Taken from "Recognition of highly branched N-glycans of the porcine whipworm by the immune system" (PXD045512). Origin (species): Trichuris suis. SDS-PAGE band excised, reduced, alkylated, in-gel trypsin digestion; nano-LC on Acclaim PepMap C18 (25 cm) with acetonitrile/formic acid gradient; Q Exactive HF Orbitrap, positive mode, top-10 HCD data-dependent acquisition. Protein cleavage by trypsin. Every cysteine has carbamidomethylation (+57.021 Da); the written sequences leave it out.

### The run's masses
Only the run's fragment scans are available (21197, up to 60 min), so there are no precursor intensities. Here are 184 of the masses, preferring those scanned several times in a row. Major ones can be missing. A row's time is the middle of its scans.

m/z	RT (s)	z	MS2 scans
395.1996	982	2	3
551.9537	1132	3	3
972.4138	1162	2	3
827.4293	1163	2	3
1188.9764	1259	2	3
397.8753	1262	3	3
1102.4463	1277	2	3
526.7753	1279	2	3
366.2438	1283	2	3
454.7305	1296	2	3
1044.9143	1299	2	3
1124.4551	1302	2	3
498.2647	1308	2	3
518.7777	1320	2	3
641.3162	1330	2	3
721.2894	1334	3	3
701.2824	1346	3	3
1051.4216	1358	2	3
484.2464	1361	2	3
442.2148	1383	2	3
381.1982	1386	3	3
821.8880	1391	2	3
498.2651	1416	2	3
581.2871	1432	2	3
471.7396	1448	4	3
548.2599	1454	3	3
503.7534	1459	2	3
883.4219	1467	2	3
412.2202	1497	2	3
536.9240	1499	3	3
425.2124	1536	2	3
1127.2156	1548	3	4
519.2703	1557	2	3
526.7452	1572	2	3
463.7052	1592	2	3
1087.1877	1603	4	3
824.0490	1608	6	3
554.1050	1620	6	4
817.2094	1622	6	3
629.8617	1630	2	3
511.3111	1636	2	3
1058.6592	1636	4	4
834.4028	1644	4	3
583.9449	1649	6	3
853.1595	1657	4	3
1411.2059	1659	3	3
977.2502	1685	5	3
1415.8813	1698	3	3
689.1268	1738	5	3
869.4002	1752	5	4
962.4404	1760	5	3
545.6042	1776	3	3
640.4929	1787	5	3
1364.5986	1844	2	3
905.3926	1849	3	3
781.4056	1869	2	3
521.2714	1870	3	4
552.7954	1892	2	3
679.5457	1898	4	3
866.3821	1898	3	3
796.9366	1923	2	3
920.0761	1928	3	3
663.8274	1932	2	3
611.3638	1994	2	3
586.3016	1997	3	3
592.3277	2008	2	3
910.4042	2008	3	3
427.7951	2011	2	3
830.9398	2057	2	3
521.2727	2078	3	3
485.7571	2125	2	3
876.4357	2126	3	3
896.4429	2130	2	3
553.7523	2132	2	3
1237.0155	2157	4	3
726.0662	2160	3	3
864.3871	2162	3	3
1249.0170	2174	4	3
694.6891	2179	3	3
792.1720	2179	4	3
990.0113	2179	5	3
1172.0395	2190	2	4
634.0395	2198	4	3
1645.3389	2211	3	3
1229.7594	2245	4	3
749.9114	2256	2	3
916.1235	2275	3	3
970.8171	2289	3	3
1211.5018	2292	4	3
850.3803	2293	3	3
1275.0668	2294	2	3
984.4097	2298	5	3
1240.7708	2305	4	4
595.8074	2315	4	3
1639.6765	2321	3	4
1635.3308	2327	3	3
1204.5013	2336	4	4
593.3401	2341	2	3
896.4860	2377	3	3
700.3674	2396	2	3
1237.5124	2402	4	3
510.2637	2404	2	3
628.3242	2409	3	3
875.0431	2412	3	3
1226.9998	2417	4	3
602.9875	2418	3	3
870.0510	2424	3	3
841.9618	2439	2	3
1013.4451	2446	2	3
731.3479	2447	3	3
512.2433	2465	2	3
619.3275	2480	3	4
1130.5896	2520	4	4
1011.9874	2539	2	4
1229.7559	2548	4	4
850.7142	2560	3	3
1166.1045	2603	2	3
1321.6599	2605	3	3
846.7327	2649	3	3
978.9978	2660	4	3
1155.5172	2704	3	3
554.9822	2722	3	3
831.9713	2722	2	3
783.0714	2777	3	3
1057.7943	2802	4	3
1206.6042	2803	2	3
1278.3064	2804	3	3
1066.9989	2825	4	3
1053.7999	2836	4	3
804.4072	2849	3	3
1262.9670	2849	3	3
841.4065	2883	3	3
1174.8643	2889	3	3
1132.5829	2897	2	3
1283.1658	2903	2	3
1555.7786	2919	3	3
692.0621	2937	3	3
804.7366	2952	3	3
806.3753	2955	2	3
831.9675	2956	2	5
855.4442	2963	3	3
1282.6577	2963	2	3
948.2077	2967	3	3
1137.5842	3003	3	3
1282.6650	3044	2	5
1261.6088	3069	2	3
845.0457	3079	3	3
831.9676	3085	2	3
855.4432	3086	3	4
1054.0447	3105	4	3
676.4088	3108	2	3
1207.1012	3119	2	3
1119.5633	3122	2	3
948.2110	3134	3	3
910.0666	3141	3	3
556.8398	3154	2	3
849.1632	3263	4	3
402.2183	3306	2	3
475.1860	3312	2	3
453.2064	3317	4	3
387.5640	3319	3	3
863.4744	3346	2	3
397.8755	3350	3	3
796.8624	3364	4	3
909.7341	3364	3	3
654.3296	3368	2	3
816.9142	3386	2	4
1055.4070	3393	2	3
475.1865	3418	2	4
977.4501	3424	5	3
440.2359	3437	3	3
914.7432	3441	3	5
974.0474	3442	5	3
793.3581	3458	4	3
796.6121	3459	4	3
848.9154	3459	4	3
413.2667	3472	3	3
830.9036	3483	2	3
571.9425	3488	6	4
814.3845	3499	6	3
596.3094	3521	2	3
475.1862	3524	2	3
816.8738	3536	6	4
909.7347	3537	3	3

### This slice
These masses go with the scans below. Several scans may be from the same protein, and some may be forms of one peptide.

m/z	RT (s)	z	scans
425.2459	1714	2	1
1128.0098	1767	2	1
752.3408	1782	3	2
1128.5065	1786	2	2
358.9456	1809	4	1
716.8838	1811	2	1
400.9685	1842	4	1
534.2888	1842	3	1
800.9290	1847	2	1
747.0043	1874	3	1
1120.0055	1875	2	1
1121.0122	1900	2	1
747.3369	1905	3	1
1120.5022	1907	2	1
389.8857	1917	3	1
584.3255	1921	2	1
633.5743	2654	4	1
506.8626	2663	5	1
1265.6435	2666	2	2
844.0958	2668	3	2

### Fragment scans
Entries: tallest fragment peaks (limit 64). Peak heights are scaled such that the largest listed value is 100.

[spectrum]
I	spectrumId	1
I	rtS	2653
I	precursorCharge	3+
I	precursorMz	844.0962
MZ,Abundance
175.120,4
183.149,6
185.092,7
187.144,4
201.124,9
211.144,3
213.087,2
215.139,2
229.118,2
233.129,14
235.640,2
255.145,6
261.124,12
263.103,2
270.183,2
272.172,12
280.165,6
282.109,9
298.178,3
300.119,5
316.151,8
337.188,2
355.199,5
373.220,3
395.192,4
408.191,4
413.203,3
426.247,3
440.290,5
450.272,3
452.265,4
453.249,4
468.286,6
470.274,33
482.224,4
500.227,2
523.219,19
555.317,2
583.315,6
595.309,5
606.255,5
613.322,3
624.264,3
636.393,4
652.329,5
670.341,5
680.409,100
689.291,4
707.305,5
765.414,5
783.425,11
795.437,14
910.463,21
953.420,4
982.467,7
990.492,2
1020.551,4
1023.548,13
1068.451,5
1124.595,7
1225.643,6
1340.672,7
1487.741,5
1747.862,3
Assignment: SIDPSIGLPYFDTTLDDPLPTPR, 0.99
Protein: Tyrosinase copper-binding domain-containing protein (M513_03173, A0A085N949)
Peak annotations: 175.120 = y1; 183.149 = int(LP-CO); 185.092 = int(PS); 187.144 = int(TL-CO); 201.124 = b2; 211.144 = int(LP); 213.087 = int(DP); 215.139 = int(TL); 229.118 = int(ID); 233.129 = int(PY-CO); 235.640 = y4++; 255.145 = y2-NH3; 261.124 = int(PY); 263.103 = int(FD); 272.172 = y2; 280.165 = int(PSI-H2O); 282.109 = int(DPS-H2O); 298.178 = int(PSI); 300.119 = int(DPS); 316.151 = b3; 355.199 = int(PSIG); 373.220 = y3; 395.192 = b4-H2O; 408.191 = int(PYF); 413.203 = b4; 452.265 = y4-H2O; 453.249 = y4-NH3; 470.274 = y4; 482.224 = b5-H2O; 523.219 = int(PYFD); 595.309 = b6-H2O; 613.322 = b6; 624.264 = int(PYFDT); 652.329 = b7-H2O; 670.341 = b7; 680.409 = y6; 765.414 = b8-H2O; 783.425 = b8; 795.437 = y7; 910.463 = y8; 1023.548 = y9; 1124.595 = y10; 1225.643 = y11; 1340.672 = y12; 1487.741 = y13; 1747.862 = y15

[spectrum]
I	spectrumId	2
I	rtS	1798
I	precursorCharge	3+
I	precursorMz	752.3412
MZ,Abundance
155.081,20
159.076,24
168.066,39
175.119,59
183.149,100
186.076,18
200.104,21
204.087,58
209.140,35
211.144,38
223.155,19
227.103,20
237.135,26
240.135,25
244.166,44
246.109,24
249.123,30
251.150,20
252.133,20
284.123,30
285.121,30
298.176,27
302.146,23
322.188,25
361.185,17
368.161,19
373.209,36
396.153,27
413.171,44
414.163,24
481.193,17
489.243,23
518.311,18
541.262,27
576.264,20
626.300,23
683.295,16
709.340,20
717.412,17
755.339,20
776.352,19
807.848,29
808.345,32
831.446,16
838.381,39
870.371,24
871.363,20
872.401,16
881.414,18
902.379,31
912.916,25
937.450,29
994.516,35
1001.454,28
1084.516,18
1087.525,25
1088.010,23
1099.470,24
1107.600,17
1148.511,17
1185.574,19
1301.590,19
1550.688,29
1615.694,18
Assignment: SGTGQPISYDTFVEM[Oxidation]HQADR, 0.99
Protein: Tyrosinase copper-binding domain-containing protein (M513_03173, A0A085N949)
Peak annotations: 175.119 = y1; 246.109 = b3; 285.121 = b4-H2O; 298.176 = int(PIS); 361.185 = y3; 414.163 = b5-NH3; 489.243 = y4; 576.264 = int(PISYD); 626.300 = y5; 709.340 = y6-CH4SO; 807.848 = y13++; 808.345 = y13++ M+1; 838.381 = y7-CH4SO; 902.379 = y7; 912.916 = y15++; 937.450 = y8-CH4SO; 1001.454 = y8; 1084.516 = y9-CH4SO; 1148.511 = y9; 1185.574 = y10-CH4SO; 1550.688 = y13-CH4SO

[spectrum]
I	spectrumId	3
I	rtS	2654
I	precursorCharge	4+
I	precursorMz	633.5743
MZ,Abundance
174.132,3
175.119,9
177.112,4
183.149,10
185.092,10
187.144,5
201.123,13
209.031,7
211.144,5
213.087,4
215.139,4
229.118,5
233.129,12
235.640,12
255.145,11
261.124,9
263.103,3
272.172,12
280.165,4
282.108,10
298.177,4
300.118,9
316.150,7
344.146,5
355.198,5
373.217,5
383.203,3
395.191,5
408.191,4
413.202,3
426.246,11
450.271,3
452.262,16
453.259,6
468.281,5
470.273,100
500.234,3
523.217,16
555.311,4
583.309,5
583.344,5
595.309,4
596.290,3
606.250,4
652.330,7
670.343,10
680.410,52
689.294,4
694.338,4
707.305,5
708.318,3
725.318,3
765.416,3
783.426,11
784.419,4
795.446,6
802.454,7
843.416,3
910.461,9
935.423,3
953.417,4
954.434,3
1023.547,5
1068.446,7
Assignment: SIDPSIGLPYFDTTLDDPLPTPR isolated at M+1, 0.99
Protein: Tyrosinase copper-binding domain-containing protein (M513_03173, A0A085N949)
Peak annotations: 175.119 = y1; 183.149 = int(LP-CO); 185.092 = int(PS); 187.144 = int(TL-CO); 201.123 = b2; 211.144 = int(LP); 213.087 = int(DP); 215.139 = int(TL); 229.118 = int(ID); 233.129 = int(PY-CO); 235.640 = y4++; 255.145 = y2-NH3; 261.124 = int(PY); 263.103 = int(FD); 272.172 = y2; 280.165 = int(PSI-H2O); 282.108 = int(DPS-H2O); 298.177 = int(PSI); 300.118 = int(DPS); 316.150 = b3; 344.146 = int(LDD); 355.198 = int(PSIG); 373.217 = y3; 395.191 = b4-H2O; 408.191 = int(PYF); 413.202 = b4; 452.262 = y4-H2O; 468.281 = int(PSIGL); 470.273 = y4; 500.234 = b5; 523.217 = int(PYFD); 595.309 = b6-H2O; 652.330 = b7-H2O; 670.343 = b7; 680.410 = y6; 725.318 = int(PYFDTT); 765.416 = b8-H2O; 783.426 = b8; 910.461 = y8; 1023.547 = y9

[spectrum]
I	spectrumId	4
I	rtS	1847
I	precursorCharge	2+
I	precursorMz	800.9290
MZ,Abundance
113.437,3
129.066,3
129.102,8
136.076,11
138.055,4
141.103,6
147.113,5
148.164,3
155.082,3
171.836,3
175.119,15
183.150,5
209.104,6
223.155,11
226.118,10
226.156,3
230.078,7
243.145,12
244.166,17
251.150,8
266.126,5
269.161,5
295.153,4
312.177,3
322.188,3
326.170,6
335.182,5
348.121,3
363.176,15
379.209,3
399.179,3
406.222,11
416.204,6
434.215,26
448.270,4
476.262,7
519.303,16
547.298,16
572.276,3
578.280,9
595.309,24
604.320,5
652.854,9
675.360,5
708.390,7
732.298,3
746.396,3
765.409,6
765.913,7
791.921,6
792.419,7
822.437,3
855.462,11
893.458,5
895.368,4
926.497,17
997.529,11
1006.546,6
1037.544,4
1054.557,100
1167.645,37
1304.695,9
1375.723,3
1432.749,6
Assignment: APGAHIGAAFLPWHR, 0.99
Protein: Tyrosinase copper-binding domain-containing protein (M513_03173, A0A085N949)
Peak annotations: 129.066 = int(GA); 141.103 = a2; 155.082 = int(PG); 175.119 = y1; 209.104 = int(AH); 223.155 = int(HI-CO); 226.118 = b3; 251.150 = int(HI); 266.126 = int(GAH); 295.153 = y2-NH3; 312.177 = y2; 322.188 = int(AHI); 363.176 = int(PGAH); 379.209 = int(GAHI); 406.222 = a5; 416.204 = b5-H2O; 434.215 = b5; 476.262 = int(PGAHI); 519.303 = a6; 547.298 = b6; 578.280 = y4-NH3; 595.309 = y4; 604.320 = b7; 652.854 = y11++; 675.360 = b8; 708.390 = y5; 746.396 = b9; 765.409 = y14++; 765.913 = y14++ M+1; 791.921 = precursor-H2O++; 792.419 = precursor-NH3++; 855.462 = y6; 893.458 = b10; 926.497 = y7; 997.529 = y8; 1006.546 = b11; 1054.557 = y9; 1167.645 = y10; 1304.695 = y11; 1375.723 = y12; 1432.749 = y13

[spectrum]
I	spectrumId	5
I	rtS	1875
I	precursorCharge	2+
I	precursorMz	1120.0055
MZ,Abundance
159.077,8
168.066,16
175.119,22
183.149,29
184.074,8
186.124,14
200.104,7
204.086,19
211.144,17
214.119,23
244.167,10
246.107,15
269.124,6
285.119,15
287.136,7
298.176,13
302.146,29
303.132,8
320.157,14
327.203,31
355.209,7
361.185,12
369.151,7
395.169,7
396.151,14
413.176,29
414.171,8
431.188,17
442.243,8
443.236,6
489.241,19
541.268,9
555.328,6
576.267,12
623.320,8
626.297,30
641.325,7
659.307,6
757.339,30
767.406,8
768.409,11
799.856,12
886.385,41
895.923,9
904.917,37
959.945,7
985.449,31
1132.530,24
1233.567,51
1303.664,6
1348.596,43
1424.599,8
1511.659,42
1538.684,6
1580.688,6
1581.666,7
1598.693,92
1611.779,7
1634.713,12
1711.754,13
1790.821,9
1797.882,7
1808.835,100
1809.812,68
Compared with scan 2, the neutral mass is about 16.01 Da lighter. Recurring here: scan 2's b3, y1, y3, y4 and y5. Moved by the same mass, divided by the ion's charge: scan 2's y7 to 886.385, y8 to 985.449, y9 to 1132.530, y13++ to 799.856, y15++ to 904.917.
Assignment: SGTGQPISYDTFVEMHQADR, 0.99
Protein: Tyrosinase copper-binding domain-containing protein (M513_03173, A0A085N949)
Peak annotations: 159.077 = int(GT); 175.119 = y1; 183.149 = int(PI-CO); 200.104 = int(QA); 211.144 = int(PI); 246.107 = b3; 269.124 = int(TGQ-H2O); 285.119 = b4-H2O; 287.136 = int(TGQ); 298.176 = int(PIS); 303.132 = b4; 361.185 = y3; 413.176 = b5-H2O; 431.188 = b5; 489.241 = y4; 576.267 = int(PISYD); 623.320 = b7-H2O; 626.297 = y5; 641.325 = b7; 757.339 = y6; 799.856 = y13++; 886.385 = y7; 895.923 = y15-H2O++; 904.917 = y15++; 959.945 = y16-H2O++; 985.449 = y8; 1132.530 = y9; 1233.567 = y10; 1348.596 = y11; 1511.659 = y12; 1580.688 = y13-H2O; 1581.666 = y13-NH3; 1598.693 = y13; 1711.754 = y14; 1790.821 = y15-H2O; 1808.835 = y15

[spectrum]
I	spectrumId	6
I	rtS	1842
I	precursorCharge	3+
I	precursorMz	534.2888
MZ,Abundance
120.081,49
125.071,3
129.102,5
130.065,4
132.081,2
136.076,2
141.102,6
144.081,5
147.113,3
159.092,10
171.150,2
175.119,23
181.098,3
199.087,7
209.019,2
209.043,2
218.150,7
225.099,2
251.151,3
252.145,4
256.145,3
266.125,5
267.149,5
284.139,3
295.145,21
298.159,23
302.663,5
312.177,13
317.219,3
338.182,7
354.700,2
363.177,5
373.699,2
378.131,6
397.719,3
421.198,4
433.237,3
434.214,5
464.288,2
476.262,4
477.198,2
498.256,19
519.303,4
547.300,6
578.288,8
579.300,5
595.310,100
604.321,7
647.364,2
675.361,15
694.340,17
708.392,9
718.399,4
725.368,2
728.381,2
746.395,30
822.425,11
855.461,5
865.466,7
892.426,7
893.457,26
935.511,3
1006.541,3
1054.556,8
Same neutral mass as scan 4, at another charge and at about the same time. The peaks in common include scan 4's b10, b11, y1, y2, y4, y5, y6 and y9.
Assignment: APGAHIGAAFLPWHR, 0.98
Protein: Tyrosinase copper-binding domain-containing protein (M513_03173, A0A085N949)
Peak annotations: 120.081 = imm. F; 141.102 = a2; 159.092 = imm. W; 175.119 = y1; 251.151 = int(HI); 256.145 = int(PW-CO); 266.125 = int(GAH); 284.139 = int(PW); 298.159 = y4++; 302.663 = b7++; 312.177 = y2; 338.182 = b8++; 354.700 = y5++; 363.177 = int(PGAH); 373.699 = b9++; 421.198 = int(PWH); 434.214 = b5; 476.262 = int(PGAHI); 498.256 = y3; 519.303 = a6; 547.300 = b6; 578.288 = y4-NH3; 595.310 = y4; 604.321 = b7; 647.364 = a8; 675.361 = b8; 708.392 = y5; 718.399 = a9; 728.381 = b9-H2O; 746.395 = b9; 855.461 = y6; 865.466 = a10; 893.457 = b10; 1006.541 = b11; 1054.556 = y9

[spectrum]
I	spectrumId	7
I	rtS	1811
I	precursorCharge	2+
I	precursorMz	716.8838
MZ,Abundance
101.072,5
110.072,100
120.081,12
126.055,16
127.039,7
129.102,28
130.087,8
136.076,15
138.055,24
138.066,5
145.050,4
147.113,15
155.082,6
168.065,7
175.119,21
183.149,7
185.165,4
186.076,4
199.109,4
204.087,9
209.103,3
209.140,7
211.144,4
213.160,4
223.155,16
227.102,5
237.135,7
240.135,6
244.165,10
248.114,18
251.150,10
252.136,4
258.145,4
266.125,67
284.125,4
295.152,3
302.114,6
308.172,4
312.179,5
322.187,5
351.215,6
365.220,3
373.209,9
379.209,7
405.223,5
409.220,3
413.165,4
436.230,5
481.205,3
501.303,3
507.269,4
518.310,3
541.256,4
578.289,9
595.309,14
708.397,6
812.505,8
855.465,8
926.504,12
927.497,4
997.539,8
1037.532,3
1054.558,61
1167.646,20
Relative to scan 4, the neutral mass is about 168.09 Da lighter. The peaks in common include that scan's y2, y4, y5, y6, y7, y8, y9 and y10. Shifted by that mass: that scan's b5 to 266.125 (b3 here), b6 to 379.209 (b4 here), b7 to 436.230 (b5 here), b8 to 507.269 (b6 here).
Assignment: GAHIGAAFLPWHR, 0.99
Protein: Tyrosinase copper-binding domain-containing protein (M513_03173, A0A085N949)
Peak annotations: 101.072 = a2; 110.072 = imm. H; 120.081 = imm. F; 175.119 = y1; 183.149 = int(LP-CO); 209.103 = int(AH); 211.144 = int(LP); 223.155 = int(HI-CO); 248.114 = b3-H2O; 251.150 = int(HI); 266.125 = b3; 295.152 = y2-NH3; 308.172 = int(HIG); 312.179 = y2; 322.187 = int(AHI); 351.215 = a4; 379.209 = b4; 436.230 = b5; 507.269 = b6; 578.289 = y4-NH3; 595.309 = y4; 708.397 = y5; 855.465 = y6; 926.504 = y7; 997.539 = y8; 1037.532 = y9-NH3; 1054.558 = y9; 1167.646 = y10

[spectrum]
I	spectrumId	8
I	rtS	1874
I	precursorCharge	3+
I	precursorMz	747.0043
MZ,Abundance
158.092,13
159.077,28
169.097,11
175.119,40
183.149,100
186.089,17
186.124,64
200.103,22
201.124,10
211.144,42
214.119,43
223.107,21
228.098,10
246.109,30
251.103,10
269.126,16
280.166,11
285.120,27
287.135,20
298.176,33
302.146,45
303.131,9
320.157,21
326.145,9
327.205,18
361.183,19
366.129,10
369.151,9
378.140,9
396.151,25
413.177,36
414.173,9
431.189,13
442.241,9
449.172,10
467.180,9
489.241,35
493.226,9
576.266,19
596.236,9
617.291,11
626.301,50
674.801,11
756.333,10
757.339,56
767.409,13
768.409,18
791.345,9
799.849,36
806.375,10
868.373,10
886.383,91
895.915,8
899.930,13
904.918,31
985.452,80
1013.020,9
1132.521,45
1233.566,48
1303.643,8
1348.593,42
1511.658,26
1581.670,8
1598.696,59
Same neutral mass as scan 5, in a different charge state and at about the same time. The peaks in common include scan 5's y8, y9, y10, y11, y12, y13, y13++ and y15++.
Assignment: SGTGQPISYDTFVEMHQADR, 0.99
Protein: Tyrosinase copper-binding domain-containing protein (M513_03173, A0A085N949)
Peak annotations: 158.092 = y1-NH3; 159.077 = int(GT); 175.119 = y1; 183.149 = int(PI-CO); 186.089 = int(GQ); 200.103 = int(QA); 201.124 = int(IS); 211.144 = int(PI); 223.107 = int(SY-CO); 228.098 = b3-H2O; 246.109 = b3; 251.103 = int(SY); 269.126 = int(TGQ-H2O); 280.166 = int(PIS-H2O); 285.120 = b4-H2O; 287.135 = int(TGQ); 298.176 = int(PIS); 303.131 = b4; 361.183 = y3; 366.129 = int(SYD); 413.177 = b5-H2O; 431.189 = b5; 467.180 = int(SYDT); 489.241 = y4; 493.226 = y8++; 576.266 = int(PISYD); 617.291 = y10++; 626.301 = y5; 674.801 = y11++; 756.333 = y12++; 757.339 = y6; 799.849 = y13++; 868.373 = y7-H2O; 886.383 = y7; 895.915 = y15-H2O++; 904.918 = y15++; 985.452 = y8; 1132.521 = y9; 1233.566 = y10; 1348.593 = y11; 1511.658 = y12; 1581.670 = y13-NH3; 1598.696 = y13

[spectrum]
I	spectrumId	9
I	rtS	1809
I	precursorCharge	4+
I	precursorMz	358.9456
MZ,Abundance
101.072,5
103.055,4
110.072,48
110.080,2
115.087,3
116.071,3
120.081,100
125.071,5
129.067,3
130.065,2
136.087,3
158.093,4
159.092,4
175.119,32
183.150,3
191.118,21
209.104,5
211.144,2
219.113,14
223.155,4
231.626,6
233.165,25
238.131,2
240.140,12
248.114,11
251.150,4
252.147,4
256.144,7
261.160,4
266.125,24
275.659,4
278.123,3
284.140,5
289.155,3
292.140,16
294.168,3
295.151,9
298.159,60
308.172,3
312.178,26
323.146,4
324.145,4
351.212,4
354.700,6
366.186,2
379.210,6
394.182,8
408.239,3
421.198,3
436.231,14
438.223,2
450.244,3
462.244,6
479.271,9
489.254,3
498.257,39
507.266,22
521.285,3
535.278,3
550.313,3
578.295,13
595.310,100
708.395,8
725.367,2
The same neutral mass as scan 7, in a different charge state and at about the same time. Recurring here: that scan's b3, b4, b5, b6, y1, y2, y4 and y5.
Assignment: GAHIGAAFLPWHR, 0.99
Protein: Tyrosinase copper-binding domain-containing protein (M513_03173, A0A085N949)
Peak annotations: 101.072 = a2; 110.072 = imm. H; 120.081 = imm. F; 129.067 = b2; 158.093 = y1-NH3; 159.092 = imm. W; 175.119 = y1; 183.150 = int(LP-CO); 191.118 = int(AF-CO); 209.104 = int(AH); 211.144 = int(LP); 219.113 = int(AF); 223.155 = int(HI-CO); 233.165 = int(FL-CO); 238.131 = a3; 248.114 = b3-H2O; 251.150 = int(HI); 256.144 = int(PW-CO); 261.160 = int(FL); 266.125 = b3; 284.140 = int(PW); 294.168 = y2-H2O; 295.151 = y2-NH3; 298.159 = y4++; 308.172 = int(HIG); 312.178 = y2; 324.145 = int(WH); 351.212 = a4; 354.700 = y5++; 379.210 = b4; 421.198 = int(PWH); 436.231 = b5; 479.271 = a6; 489.254 = b6-H2O; 498.257 = y3; 507.266 = b6; 595.310 = y4; 708.395 = y5; 725.367 = b8

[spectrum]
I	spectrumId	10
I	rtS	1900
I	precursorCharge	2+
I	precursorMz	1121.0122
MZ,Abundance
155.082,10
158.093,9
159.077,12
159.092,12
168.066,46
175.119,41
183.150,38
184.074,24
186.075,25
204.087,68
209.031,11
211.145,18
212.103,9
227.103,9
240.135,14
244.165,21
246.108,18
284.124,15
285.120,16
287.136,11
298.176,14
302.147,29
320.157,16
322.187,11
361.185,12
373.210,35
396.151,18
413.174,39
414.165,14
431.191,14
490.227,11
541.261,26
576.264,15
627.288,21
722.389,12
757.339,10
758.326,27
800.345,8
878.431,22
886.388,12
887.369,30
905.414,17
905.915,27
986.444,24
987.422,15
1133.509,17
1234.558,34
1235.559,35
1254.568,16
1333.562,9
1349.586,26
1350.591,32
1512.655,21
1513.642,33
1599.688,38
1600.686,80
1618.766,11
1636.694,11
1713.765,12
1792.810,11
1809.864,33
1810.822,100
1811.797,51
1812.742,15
Assignment: SGTGQPISYDTFVEMHQ[Deamidated]ADR isolated at M+1, 0.90
Protein: Tyrosinase copper-binding domain-containing protein (M513_03173, A0A085N949)
Peak annotations: 158.093 = y1-NH3; 175.119 = y1; 246.108 = b3; 285.120 = b4-H2O; 287.136 = int(TGQ); 298.176 = int(PIS); 361.185 = y3; 414.165 = b5-NH3; 431.191 = b5; 490.227 = y4; 627.288 = y5; 758.326 = y6; 800.345 = y13++; 887.369 = y7; 905.414 = y15++; 905.915 = y15++ M+1; 986.444 = y8; 1133.509 = y9; 1234.558 = y10; 1235.559 = y10 M+1; 1254.568 = b12; 1349.586 = y11; 1350.591 = y11 M+1; 1512.655 = y12; 1599.688 = y13; 1600.686 = y13 M+1; 1792.810 = y15-NH3

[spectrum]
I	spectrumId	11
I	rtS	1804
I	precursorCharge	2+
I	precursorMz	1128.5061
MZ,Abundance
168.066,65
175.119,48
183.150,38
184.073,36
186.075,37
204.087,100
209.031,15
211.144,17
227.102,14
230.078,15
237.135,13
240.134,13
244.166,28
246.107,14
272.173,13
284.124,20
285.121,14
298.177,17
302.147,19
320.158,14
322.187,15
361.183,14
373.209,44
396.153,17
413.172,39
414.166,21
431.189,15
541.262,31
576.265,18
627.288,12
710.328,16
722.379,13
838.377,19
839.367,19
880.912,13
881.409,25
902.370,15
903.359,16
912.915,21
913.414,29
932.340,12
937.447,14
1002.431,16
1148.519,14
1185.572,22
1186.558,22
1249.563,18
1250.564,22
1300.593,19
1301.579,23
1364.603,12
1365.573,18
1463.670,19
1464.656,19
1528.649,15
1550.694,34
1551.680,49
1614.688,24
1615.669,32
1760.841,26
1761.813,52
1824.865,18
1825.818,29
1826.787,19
Relative to scan 2, the neutral mass is about 1.00 Da heavier. The peaks in common include that scan's b3, y1 and y3. Moved by the same mass, divided by the ion's charge: that scan's y5 to 627.288, y7 to 903.359, y8 to 1002.431, y15++ to 913.414.
Assignment: SGTGQPISYDTFVEM[Oxidation]HQ[Deamidated]ADR, 0.90
Protein: Tyrosinase copper-binding domain-containing protein (M513_03173, A0A085N949)
Peak annotations: 175.119 = y1; 246.107 = b3; 285.121 = b4-H2O; 298.177 = int(PIS); 361.183 = y3; 413.172 = b5-H2O; 414.166 = b5-NH3; 431.189 = b5; 576.265 = int(PISYD); 627.288 = y5; 839.367 = y7-CH4SO; 881.409 = y15-CH4SO++; 903.359 = y7; 913.414 = y15++; 1002.431 = y8; 1186.558 = y10-CH4SO; 1250.564 = y10; 1301.579 = y11-CH4SO; 1365.573 = y11; 1464.656 = b14-H2O; 1528.649 = y12; 1551.680 = y13-CH4SO; 1615.669 = y13; 1761.813 = y15-CH4SO; 1825.818 = y15

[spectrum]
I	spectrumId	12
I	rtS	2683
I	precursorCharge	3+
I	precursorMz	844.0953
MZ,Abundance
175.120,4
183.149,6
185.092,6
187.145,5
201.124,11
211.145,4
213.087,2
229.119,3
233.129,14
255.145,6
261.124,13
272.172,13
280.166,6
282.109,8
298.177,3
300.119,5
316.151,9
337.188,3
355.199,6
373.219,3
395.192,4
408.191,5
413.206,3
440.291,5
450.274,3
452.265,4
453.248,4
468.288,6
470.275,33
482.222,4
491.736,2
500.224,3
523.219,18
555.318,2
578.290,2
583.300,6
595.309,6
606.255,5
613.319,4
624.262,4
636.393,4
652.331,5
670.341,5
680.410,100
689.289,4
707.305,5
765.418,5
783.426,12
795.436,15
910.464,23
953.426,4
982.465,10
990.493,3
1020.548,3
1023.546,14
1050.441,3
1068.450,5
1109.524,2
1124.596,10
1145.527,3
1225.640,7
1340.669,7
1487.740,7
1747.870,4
The same precursor as scan 1. The peaks in common include scan 1's y7, y8, y9, y10, y11, y12, y13 and y15.
Assignment: SIDPSIGLPYFDTTLDDPLPTPR, 0.99
Protein: Tyrosinase copper-binding domain-containing protein (M513_03173, A0A085N949)
Peak annotations: 175.120 = y1; 183.149 = int(LP-CO); 185.092 = int(PS); 201.124 = b2; 211.145 = int(LP); 213.087 = int(DP); 229.119 = int(ID); 233.129 = int(PY-CO); 255.145 = y2-NH3; 261.124 = int(PY); 272.172 = y2; 280.166 = int(PSI-H2O); 282.109 = int(DPS-H2O); 298.177 = int(PSI); 300.119 = int(DPS); 316.151 = b3; 355.199 = int(PSIG); 373.219 = y3; 395.192 = b4-H2O; 408.191 = int(PYF); 413.206 = b4; 452.265 = y4-H2O; 453.248 = y4-NH3; 470.275 = y4; 482.222 = b5-H2O; 523.219 = int(PYFD); 595.309 = b6-H2O; 613.319 = b6; 624.262 = int(PYFDT); 652.331 = b7-H2O; 670.341 = b7; 680.410 = y6; 765.418 = b8-H2O; 783.426 = b8; 795.436 = y7; 910.464 = y8; 1023.546 = y9; 1124.596 = y10; 1225.640 = y11; 1340.669 = y12; 1487.740 = y13; 1747.870 = y15

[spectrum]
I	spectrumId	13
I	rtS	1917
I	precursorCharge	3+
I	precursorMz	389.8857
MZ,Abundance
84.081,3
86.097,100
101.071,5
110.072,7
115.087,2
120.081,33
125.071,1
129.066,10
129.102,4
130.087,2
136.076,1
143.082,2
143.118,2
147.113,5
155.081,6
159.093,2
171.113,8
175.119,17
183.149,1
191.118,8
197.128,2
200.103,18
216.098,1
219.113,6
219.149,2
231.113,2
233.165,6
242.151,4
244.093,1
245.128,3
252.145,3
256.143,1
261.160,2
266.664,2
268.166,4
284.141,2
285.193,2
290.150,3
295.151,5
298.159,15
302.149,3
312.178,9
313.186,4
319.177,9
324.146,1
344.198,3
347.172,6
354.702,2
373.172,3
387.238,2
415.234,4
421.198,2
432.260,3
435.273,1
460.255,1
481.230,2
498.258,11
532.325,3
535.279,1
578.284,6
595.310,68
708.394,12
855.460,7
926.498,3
Against scan 7, the neutral mass is about 265.12 Da lighter. The peaks in common include that scan's y1, y2, y4, y5, y6 and y7. Moved by the same mass: that scan's b5 to 171.113 (b2 here), b6 to 242.151 (b3 here).
Assignment: IGAAFLPWHR, 0.99
Protein: Tyrosinase copper-binding domain-containing protein (M513_03173, A0A085N949)
Peak annotations: 86.097 = imm. L/I; 101.071 = int(GA-CO); 110.072 = imm. H; 115.087 = int(AA-CO); 120.081 = imm. F; 129.066 = int(GA); 143.082 = int(AA); 143.118 = a2; 159.093 = imm. W; 171.113 = b2; 175.119 = y1; 191.118 = int(AF-CO); 200.103 = int(GAA); 219.113 = int(AF); 233.165 = int(FL-CO); 242.151 = b3; 256.143 = int(PW-CO); 261.160 = int(FL); 284.141 = int(PW); 285.193 = a4; 290.150 = int(AAF); 295.151 = y2-NH3; 298.159 = y4++; 312.178 = y2; 313.186 = b4; 324.146 = int(WH); 347.172 = int(GAAF); 354.702 = y5++; 421.198 = int(PWH); 432.260 = a5; 460.255 = b5; 481.230 = y3-NH3; 498.258 = y3; 578.284 = y4-NH3; 595.310 = y4; 708.394 = y5; 855.460 = y6; 926.498 = y7

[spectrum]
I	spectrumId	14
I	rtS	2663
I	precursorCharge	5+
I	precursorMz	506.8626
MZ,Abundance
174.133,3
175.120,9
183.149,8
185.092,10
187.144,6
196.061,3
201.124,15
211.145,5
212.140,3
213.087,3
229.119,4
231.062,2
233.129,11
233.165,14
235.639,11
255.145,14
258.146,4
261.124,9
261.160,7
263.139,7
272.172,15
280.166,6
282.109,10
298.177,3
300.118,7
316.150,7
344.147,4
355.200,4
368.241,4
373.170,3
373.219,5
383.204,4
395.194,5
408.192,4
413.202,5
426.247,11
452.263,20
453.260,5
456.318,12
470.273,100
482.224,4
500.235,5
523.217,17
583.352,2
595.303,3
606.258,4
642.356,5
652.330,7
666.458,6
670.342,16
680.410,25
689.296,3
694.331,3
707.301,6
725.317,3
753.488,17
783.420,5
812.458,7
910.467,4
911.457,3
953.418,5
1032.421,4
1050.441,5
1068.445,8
The same neutral mass as scan 1, at another charge and at about the same time. Shared peaks include that scan's b8, y1, y2, y3, y4, y4++, y6 and y8.
Assignment: SIDPSIGLPYFDTTLDDPLPTPR, 0.99
Protein: Tyrosinase copper-binding domain-containing protein (M513_03173, A0A085N949)
Peak annotations: 175.120 = y1; 183.149 = int(LP-CO); 185.092 = int(PS); 201.124 = b2; 211.145 = int(LP); 213.087 = int(DP); 229.119 = int(ID); 231.062 = int(DD); 233.129 = int(PY-CO); 235.639 = y4++; 255.145 = y2-NH3; 258.146 = int(SIG); 261.124 = int(PY); 272.172 = y2; 280.166 = int(PSI-H2O); 282.109 = int(DPS-H2O); 298.177 = int(PSI); 300.118 = int(DPS); 316.150 = b3; 344.147 = int(LDD); 355.200 = int(PSIG); 373.219 = y3; 395.194 = b4-H2O; 408.192 = int(PYF); 413.202 = b4; 452.263 = y4-H2O; 470.273 = y4; 482.224 = b5-H2O; 500.235 = b5; 523.217 = int(PYFD); 583.352 = y5; 595.303 = b6-H2O; 652.330 = b7-H2O; 670.342 = b7; 680.410 = y6; 725.317 = int(PYFDTT); 783.420 = b8; 910.467 = y8

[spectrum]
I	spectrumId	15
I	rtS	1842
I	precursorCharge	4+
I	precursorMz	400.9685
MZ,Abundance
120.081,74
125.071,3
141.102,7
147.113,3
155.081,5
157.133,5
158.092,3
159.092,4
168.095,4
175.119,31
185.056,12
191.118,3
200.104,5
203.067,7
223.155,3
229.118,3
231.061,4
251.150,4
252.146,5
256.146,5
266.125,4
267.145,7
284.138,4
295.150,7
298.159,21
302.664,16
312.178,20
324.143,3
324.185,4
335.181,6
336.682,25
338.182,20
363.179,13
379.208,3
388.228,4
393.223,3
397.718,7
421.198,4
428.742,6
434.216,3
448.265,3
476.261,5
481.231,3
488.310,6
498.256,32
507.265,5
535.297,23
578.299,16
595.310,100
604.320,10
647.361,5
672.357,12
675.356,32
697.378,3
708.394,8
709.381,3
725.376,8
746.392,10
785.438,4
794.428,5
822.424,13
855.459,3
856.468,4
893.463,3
Same neutral mass as scan 6, at another charge and at about the same time. Recurring here: that scan's b10, y1, y2, y3, y4, y4++, y5 and y6.
Assignment: APGAHIGAAFLPWHR, 0.99
Protein: Tyrosinase copper-binding domain-containing protein (M513_03173, A0A085N949)
Peak annotations: 120.081 = imm. F; 141.102 = a2; 155.081 = int(PG); 158.092 = y1-NH3; 159.092 = imm. W; 175.119 = y1; 200.104 = int(GAA); 223.155 = int(HI-CO); 251.150 = int(HI); 256.146 = int(PW-CO); 266.125 = int(GAH); 284.138 = int(PW); 295.150 = y2-NH3; 298.159 = y4++; 302.664 = b7++; 312.178 = y2; 324.143 = int(WH); 338.182 = b8++; 363.179 = int(PGAH); 379.208 = int(GAHI); 421.198 = int(PWH); 434.216 = b5; 476.261 = int(PGAHI); 481.231 = y3-NH3; 498.256 = y3; 595.310 = y4; 604.320 = b7; 647.361 = a8; 675.356 = b8; 708.394 = y5; 746.392 = b9; 855.459 = y6; 893.463 = b10
Apparently also in the isolation window: DDIALHFNVR (3+, m/z 400.54): 231.061 = b2; 388.228 = y3; 535.297 = y4; 672.357 = y5; 785.438 = y6

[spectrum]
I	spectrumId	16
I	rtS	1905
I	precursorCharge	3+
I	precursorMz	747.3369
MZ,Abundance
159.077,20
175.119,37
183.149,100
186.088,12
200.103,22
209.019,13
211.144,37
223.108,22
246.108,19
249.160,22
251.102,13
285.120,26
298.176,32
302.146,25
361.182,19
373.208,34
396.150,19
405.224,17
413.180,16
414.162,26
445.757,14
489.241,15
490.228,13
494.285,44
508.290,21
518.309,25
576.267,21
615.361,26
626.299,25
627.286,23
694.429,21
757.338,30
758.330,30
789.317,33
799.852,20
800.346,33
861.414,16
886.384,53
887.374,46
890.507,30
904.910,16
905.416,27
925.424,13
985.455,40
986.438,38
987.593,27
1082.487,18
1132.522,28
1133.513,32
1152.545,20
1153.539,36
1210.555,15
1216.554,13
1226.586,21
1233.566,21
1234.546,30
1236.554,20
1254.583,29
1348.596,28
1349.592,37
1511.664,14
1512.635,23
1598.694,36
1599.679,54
Assignment: SGTGQPISYDTFVEMHQADR isolated at M+1, 0.85; alternatively SGTGQ[Deamidated]PISYDTFVEMHQADR, 0.15
Protein: Tyrosinase copper-binding domain-containing protein (M513_03173, A0A085N949)
Peak annotations for the leading candidate: 175.119 = y1; 246.108 = b3; 285.120 = b4-H2O; 298.176 = int(PIS); 361.182 = y3; 413.180 = b5-H2O; 414.162 = b5-NH3; 489.241 = y4; 576.267 = int(PISYD); 626.299 = y5; 757.338 = y6; 799.852 = y13++; 800.346 = y13++ M+1; 886.384 = y7; 904.910 = y15++; 905.416 = y15++ M+1; 985.455 = y8; 1132.522 = y9; 1216.554 = y10-NH3; 1233.566 = y10; 1236.554 = b12-H2O; 1348.596 = y11; 1349.592 = y11 M+1; 1511.664 = y12; 1598.694 = y13

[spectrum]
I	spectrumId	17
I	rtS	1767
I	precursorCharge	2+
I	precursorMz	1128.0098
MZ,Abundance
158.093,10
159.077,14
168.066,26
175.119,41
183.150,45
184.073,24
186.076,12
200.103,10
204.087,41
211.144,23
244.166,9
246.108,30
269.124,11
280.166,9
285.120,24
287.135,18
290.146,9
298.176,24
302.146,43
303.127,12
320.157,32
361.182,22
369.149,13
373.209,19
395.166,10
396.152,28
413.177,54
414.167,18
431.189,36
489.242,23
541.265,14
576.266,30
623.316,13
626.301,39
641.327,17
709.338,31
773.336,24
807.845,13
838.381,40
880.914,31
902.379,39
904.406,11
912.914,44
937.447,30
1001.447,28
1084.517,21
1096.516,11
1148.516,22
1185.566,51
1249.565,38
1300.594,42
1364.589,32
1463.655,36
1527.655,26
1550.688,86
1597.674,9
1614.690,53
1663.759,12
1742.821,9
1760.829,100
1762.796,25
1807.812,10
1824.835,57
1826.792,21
Same neutral mass as scan 2, in a different charge state. The peaks in common include scan 2's y3, y4, y5, y7, y8, y9, y13++ and y15++.
Assignment: SGTGQPISYDTFVEM[Oxidation]HQADR, 0.99
Protein: Tyrosinase copper-binding domain-containing protein (M513_03173, A0A085N949)
Peak annotations: 158.093 = y1-NH3; 159.077 = int(GT); 175.119 = y1; 183.150 = int(PI-CO); 200.103 = int(QA); 211.144 = int(PI); 246.108 = b3; 269.124 = int(TGQ-H2O); 280.166 = int(PIS-H2O); 285.120 = b4-H2O; 287.135 = int(TGQ); 290.146 = y2; 298.176 = int(PIS); 303.127 = b4; 361.182 = y3; 413.177 = b5-H2O; 414.167 = b5-NH3; 431.189 = b5; 489.242 = y4; 576.266 = int(PISYD); 623.316 = b7-H2O; 626.301 = y5; 641.327 = b7; 709.338 = y6-CH4SO; 773.336 = y6; 807.845 = y13++; 838.381 = y7-CH4SO; 880.914 = y15-CH4SO++; 902.379 = y7; 904.406 = y15-NH3++; 912.914 = y15++; 937.447 = y8-CH4SO; 1001.447 = y8; 1084.517 = y9-CH4SO; 1148.516 = y9; 1185.566 = y10-CH4SO; 1249.565 = y10; 1300.594 = y11-CH4SO; 1364.589 = y11; 1463.655 = y12-CH4SO; 1527.655 = y12; 1550.688 = y13-CH4SO; 1597.674 = y13-NH3; 1614.690 = y13; 1760.829 = y15-CH4SO; 1807.812 = y15-NH3; 1824.835 = y15

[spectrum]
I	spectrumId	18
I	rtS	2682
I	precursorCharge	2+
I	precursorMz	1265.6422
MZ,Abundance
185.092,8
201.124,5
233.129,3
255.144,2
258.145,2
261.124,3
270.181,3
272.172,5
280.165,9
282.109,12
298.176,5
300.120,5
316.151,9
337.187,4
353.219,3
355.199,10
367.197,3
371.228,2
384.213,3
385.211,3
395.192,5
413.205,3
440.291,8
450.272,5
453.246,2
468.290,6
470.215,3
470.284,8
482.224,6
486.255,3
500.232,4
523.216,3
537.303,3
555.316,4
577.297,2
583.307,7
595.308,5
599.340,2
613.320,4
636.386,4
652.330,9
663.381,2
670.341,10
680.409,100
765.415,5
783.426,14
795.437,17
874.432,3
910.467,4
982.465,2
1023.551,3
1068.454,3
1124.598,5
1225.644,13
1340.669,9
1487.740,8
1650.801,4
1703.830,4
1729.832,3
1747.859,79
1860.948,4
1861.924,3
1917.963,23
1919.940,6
Same neutral mass as scan 1, in a different charge state and at about the same time. The peaks in common include that scan's y7, y8, y9, y10, y11, y12, y13 and y15.
Assignment: SIDPSIGLPYFDTTLDDPLPTPR, 0.99
Protein: Tyrosinase copper-binding domain-containing protein (M513_03173, A0A085N949)
Peak annotations: 185.092 = int(PS); 201.124 = b2; 233.129 = int(PY-CO); 255.144 = y2-NH3; 258.145 = int(SIG); 261.124 = int(PY); 272.172 = y2; 280.165 = int(PSI-H2O); 282.109 = int(DPS-H2O); 298.176 = int(PSI); 300.120 = int(DPS); 316.151 = b3; 355.199 = int(PSIG); 371.228 = int(SIGL); 385.211 = a4; 395.192 = b4-H2O; 413.205 = b4; 453.246 = y4-NH3; 482.224 = b5-H2O; 500.232 = b5; 523.216 = int(PYFD); 595.308 = b6-H2O; 613.320 = b6; 652.330 = b7-H2O; 663.381 = y6-NH3; 670.341 = b7; 680.409 = y6; 765.415 = b8-H2O; 783.426 = b8; 795.437 = y7; 874.432 = y15++; 910.467 = y8; 1023.551 = y9; 1124.598 = y10; 1225.644 = y11; 1340.669 = y12; 1487.740 = y13; 1650.801 = y14; 1729.832 = y15-H2O; 1747.859 = y15; 1860.948 = y16; 1917.963 = y17

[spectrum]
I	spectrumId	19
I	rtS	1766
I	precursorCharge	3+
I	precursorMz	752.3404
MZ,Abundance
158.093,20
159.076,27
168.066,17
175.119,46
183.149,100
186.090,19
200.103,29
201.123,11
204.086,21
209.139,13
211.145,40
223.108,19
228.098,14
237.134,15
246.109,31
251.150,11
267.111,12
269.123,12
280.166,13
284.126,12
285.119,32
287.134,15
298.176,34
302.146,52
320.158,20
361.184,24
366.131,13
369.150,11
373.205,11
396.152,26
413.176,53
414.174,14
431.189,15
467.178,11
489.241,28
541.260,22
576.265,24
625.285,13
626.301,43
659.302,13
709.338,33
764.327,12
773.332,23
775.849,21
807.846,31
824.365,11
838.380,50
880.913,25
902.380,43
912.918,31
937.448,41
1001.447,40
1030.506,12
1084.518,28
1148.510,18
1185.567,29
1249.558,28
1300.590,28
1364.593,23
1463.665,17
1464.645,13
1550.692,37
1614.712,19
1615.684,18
The same precursor as scan 2. Shared peaks include that scan's y3, y4, y5, y7, y8, y9, y13++ and y15++.
Assignment: SGTGQPISYDTFVEM[Oxidation]HQADR, 0.99
Protein: Tyrosinase copper-binding domain-containing protein (M513_03173, A0A085N949)
Peak annotations: 158.093 = y1-NH3; 175.119 = y1; 228.098 = b3-H2O; 246.109 = b3; 269.123 = int(TGQ-H2O); 280.166 = int(PIS-H2O); 285.119 = b4-H2O; 287.134 = int(TGQ); 298.176 = int(PIS); 361.184 = y3; 366.131 = int(SYD); 413.176 = b5-H2O; 431.189 = b5; 467.178 = int(SYDT); 489.241 = y4; 576.265 = int(PISYD); 625.285 = y10++; 626.301 = y5; 709.338 = y6-CH4SO; 764.327 = y12++; 773.332 = y6; 775.849 = y13-CH4SO++; 807.846 = y13++; 838.380 = y7-CH4SO; 880.913 = y15-CH4SO++; 902.380 = y7; 912.918 = y15++; 937.448 = y8-CH4SO; 1001.447 = y8; 1084.518 = y9-CH4SO; 1148.510 = y9; 1185.567 = y10-CH4SO; 1249.558 = y10; 1300.590 = y11-CH4SO; 1364.593 = y11; 1463.665 = y12-CH4SO; 1550.692 = y13-CH4SO

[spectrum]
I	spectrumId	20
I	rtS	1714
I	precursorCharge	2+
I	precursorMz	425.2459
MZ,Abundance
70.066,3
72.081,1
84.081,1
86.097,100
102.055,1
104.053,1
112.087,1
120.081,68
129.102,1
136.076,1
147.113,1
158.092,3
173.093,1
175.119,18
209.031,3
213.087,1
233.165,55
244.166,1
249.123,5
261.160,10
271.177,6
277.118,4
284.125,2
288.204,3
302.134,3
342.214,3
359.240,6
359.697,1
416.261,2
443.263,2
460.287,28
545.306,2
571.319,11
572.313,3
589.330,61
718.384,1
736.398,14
Assignment: LFETALR, 0.99
Protein: Tyrosinase copper-binding domain-containing protein (M513_03173, A0A085N949)
Peak annotations: 86.097 = imm. L/I; 102.055 = imm. E; 112.087 = imm. R-NH3; 120.081 = imm. F; 158.092 = y1-NH3; 173.093 = int(TA); 175.119 = y1; 233.165 = a2; 249.123 = int(FE-CO); 261.160 = b2; 271.177 = y2-NH3; 277.118 = int(FE); 284.125 = int(ETA-H2O); 288.204 = y2; 302.134 = int(ETA); 342.214 = y3-NH3; 359.240 = y3; 359.697 = y6-H2O++; 443.263 = y4-NH3; 460.287 = y4; 571.319 = y5-H2O; 589.330 = y5; 718.384 = y6-H2O; 736.398 = y6

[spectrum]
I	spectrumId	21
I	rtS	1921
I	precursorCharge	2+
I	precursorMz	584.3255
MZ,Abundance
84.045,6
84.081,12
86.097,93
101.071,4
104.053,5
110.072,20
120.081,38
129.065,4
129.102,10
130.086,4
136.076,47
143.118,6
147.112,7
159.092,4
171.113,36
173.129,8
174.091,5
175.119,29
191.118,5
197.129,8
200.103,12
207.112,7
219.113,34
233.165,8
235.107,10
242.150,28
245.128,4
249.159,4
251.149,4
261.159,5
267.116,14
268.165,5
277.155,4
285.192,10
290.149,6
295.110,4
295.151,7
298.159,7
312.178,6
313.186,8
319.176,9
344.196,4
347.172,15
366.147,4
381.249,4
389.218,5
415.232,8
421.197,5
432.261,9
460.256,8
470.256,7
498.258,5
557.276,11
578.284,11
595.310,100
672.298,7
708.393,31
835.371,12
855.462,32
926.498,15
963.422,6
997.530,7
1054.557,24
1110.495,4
Same neutral mass as scan 13, in a different charge state and at about the same time. The peaks in common include scan 13's b5, y1, y2, y3, y4, y5, y6 and y7.
Assignment: IGAAFLPWHR, 0.99
Protein: Tyrosinase copper-binding domain-containing protein (M513_03173, A0A085N949)
Peak annotations: 86.097 = imm. L/I; 101.071 = int(GA-CO); 110.072 = imm. H; 120.081 = imm. F; 129.065 = int(GA); 143.118 = a2; 159.092 = imm. W; 171.113 = b2; 175.119 = y1; 191.118 = int(AF-CO); 200.103 = int(GAA); 219.113 = int(AF); 233.165 = int(FL-CO); 242.150 = b3; 261.159 = int(FL); 285.192 = a4; 290.149 = int(AAF); 295.151 = y2-NH3; 312.178 = y2; 313.186 = b4; 347.172 = int(GAAF); 421.197 = int(PWH); 432.261 = a5; 460.256 = b5; 498.258 = y3; 578.284 = y4-NH3; 595.310 = y4; 708.393 = y5; 855.462 = y6; 926.498 = y7; 997.530 = y8; 1054.557 = y9

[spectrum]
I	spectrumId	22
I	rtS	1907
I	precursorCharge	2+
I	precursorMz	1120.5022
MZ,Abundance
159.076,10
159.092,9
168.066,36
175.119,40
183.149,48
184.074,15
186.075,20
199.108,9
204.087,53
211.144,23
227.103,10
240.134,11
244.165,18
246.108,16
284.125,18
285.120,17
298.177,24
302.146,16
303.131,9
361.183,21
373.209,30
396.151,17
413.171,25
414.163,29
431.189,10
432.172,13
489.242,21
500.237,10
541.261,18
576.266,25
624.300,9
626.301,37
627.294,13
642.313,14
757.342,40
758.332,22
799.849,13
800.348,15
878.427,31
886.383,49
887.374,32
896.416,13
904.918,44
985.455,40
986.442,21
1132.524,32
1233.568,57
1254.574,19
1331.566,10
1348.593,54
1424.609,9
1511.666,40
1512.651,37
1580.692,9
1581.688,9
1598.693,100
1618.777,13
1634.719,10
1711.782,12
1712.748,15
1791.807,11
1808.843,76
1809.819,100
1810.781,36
Relative to scan 5, this peptide measures about 0.99 Da heavier. The peaks in common include scan 5's y10, y11, y12, y13, y13++, y14, y15 and y15++. Moved by the same mass: scan 5's b5 to 432.172, b7 to 642.313.
Assignment: SGTGQ[Deamidated]PISYDTFVEMHQADR, 0.70; alternatively SGTGQPISYDTFVEMHQADR isolated at M+1, 0.25
Protein: Tyrosinase copper-binding domain-containing protein (M513_03173, A0A085N949)
Peak annotations for the leading candidate: 159.076 = int(GT); 175.119 = y1; 183.149 = int(PI-CO); 199.108 = int(Q[Deamidated]P-CO); 211.144 = int(PI); 227.103 = int(Q[Deamidated]P); 246.108 = b3; 284.125 = int(GQ[Deamidated]P); 285.120 = b4-H2O; 298.177 = int(PIS); 303.131 = b4; 361.183 = y3; 414.163 = b5-H2O; 432.172 = b5; 489.242 = y4; 576.266 = int(PISYD); 624.300 = b7-H2O; 626.301 = y5; 642.313 = b7; 757.342 = y6; 799.849 = y13++; 800.348 = y13++ M+1; 886.383 = y7; 904.918 = y15++; 985.455 = y8; 1132.524 = y9; 1233.568 = y10; 1331.566 = y11-NH3; 1348.593 = y11; 1511.666 = y12; 1580.692 = y13-H2O; 1581.688 = y13-H2O M+1; 1598.693 = y13; 1711.782 = y14; 1791.807 = y15-NH3; 1808.843 = y15

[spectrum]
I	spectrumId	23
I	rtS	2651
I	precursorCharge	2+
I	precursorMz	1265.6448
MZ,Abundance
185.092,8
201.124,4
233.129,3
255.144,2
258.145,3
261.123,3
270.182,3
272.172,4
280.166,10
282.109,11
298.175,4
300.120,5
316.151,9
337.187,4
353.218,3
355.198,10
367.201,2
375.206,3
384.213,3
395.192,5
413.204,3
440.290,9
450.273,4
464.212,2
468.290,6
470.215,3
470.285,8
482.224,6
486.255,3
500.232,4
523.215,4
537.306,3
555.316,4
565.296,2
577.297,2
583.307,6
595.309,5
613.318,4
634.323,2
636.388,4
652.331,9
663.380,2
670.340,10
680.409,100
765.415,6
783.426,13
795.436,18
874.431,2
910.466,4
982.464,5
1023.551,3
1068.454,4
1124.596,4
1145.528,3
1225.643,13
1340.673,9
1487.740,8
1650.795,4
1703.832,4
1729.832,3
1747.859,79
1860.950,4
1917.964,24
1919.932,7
The same neutral mass as scan 14, in a different charge state and at about the same time. Recurring here: that scan's b3, b4, b5, b7, b8, y2, y6 and y8.
Assignment: SIDPSIGLPYFDTTLDDPLPTPR, 0.99
Protein: Tyrosinase copper-binding domain-containing protein (M513_03173, A0A085N949)
Peak annotations: 185.092 = int(PS); 201.124 = b2; 233.129 = int(PY-CO); 255.144 = y2-NH3; 258.145 = int(SIG); 261.123 = int(PY); 272.172 = y2; 280.166 = int(PSI-H2O); 282.109 = int(DPS-H2O); 298.175 = int(PSI); 300.120 = int(DPS); 316.151 = b3; 355.198 = int(PSIG); 395.192 = b4-H2O; 413.204 = b4; 482.224 = b5-H2O; 500.232 = b5; 595.309 = b6-H2O; 613.318 = b6; 652.331 = b7-H2O; 663.380 = y6-NH3; 670.340 = b7; 680.409 = y6; 765.415 = b8-H2O; 783.426 = b8; 795.436 = y7; 874.431 = y15++; 910.466 = y8; 1023.551 = y9; 1124.596 = y10; 1225.643 = y11; 1340.673 = y12; 1487.740 = y13; 1650.795 = y14; 1729.832 = y15-H2O; 1747.859 = y15; 1860.950 = y16; 1917.964 = y17

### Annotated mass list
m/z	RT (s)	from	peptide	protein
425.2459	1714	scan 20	LFETALR	Tyrosinase copper-binding domain-containing protein (A0A085N949)
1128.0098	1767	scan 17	SGTGQPISYDTFVEM[Oxidation]HQADR	Tyrosinase copper-binding domain-containing protein (A0A085N949)
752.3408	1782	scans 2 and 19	SGTGQPISYDTFVEM[Oxidation]HQADR	Tyrosinase copper-binding domain-containing protein (A0A085N949)
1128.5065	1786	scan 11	SGTGQPISYDTFVEM[Oxidation]HQ[Deamidated]ADR	Tyrosinase copper-binding domain-containing protein (A0A085N949)
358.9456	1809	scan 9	GAHIGAAFLPWHR	Tyrosinase copper-binding domain-containing protein (A0A085N949)
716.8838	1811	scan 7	GAHIGAAFLPWHR	Tyrosinase copper-binding domain-containing protein (A0A085N949)
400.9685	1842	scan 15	APGAHIGAAFLPWHR	Tyrosinase copper-binding domain-containing protein (A0A085N949)
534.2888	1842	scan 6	APGAHIGAAFLPWHR	Tyrosinase copper-binding domain-containing protein (A0A085N949)
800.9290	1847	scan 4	APGAHIGAAFLPWHR	Tyrosinase copper-binding domain-containing protein (A0A085N949)
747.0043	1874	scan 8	SGTGQPISYDTFVEMHQADR	Tyrosinase copper-binding domain-containing protein (A0A085N949)
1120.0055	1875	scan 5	SGTGQPISYDTFVEMHQADR	Tyrosinase copper-binding domain-containing protein (A0A085N949)
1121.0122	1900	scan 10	SGTGQPISYDTFVEMHQ[Deamidated]ADR isolated at M+1	Tyrosinase copper-binding domain-containing protein (A0A085N949)
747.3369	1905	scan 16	SGTGQPISYDTFVEMHQADR isolated at M+1	Tyrosinase copper-binding domain-containing protein (A0A085N949)
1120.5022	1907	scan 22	SGTGQ[Deamidated]PISYDTFVEMHQADR (uncertain)	Tyrosinase copper-binding domain-containing protein (A0A085N949)
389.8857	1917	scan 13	IGAAFLPWHR	Tyrosinase copper-binding domain-containing protein (A0A085N949)
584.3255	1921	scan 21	IGAAFLPWHR	Tyrosinase copper-binding domain-containing protein (A0A085N949)
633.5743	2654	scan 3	SIDPSIGLPYFDTTLDDPLPTPR isolated at M+1	Tyrosinase copper-binding domain-containing protein (A0A085N949)
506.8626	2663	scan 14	SIDPSIGLPYFDTTLDDPLPTPR	Tyrosinase copper-binding domain-containing protein (A0A085N949)
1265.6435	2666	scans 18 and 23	SIDPSIGLPYFDTTLDDPLPTPR	Tyrosinase copper-binding domain-containing protein (A0A085N949)
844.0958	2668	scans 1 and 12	SIDPSIGLPYFDTTLDDPLPTPR	Tyrosinase copper-binding domain-containing protein (A0A085N949)

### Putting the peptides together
- Scans 1, 2, 3, 4, 5, 6, 7, 8, 9, 10, 11, 12, 13, 14, 15, 16, 17, 18, 19, 20, 21, 22 and 23: 6 peptides of Tyrosinase copper-binding domain-containing protein (M513_03173, A0A085N949). These scans cover residues 161-195 and 200-229 of its 467 residues.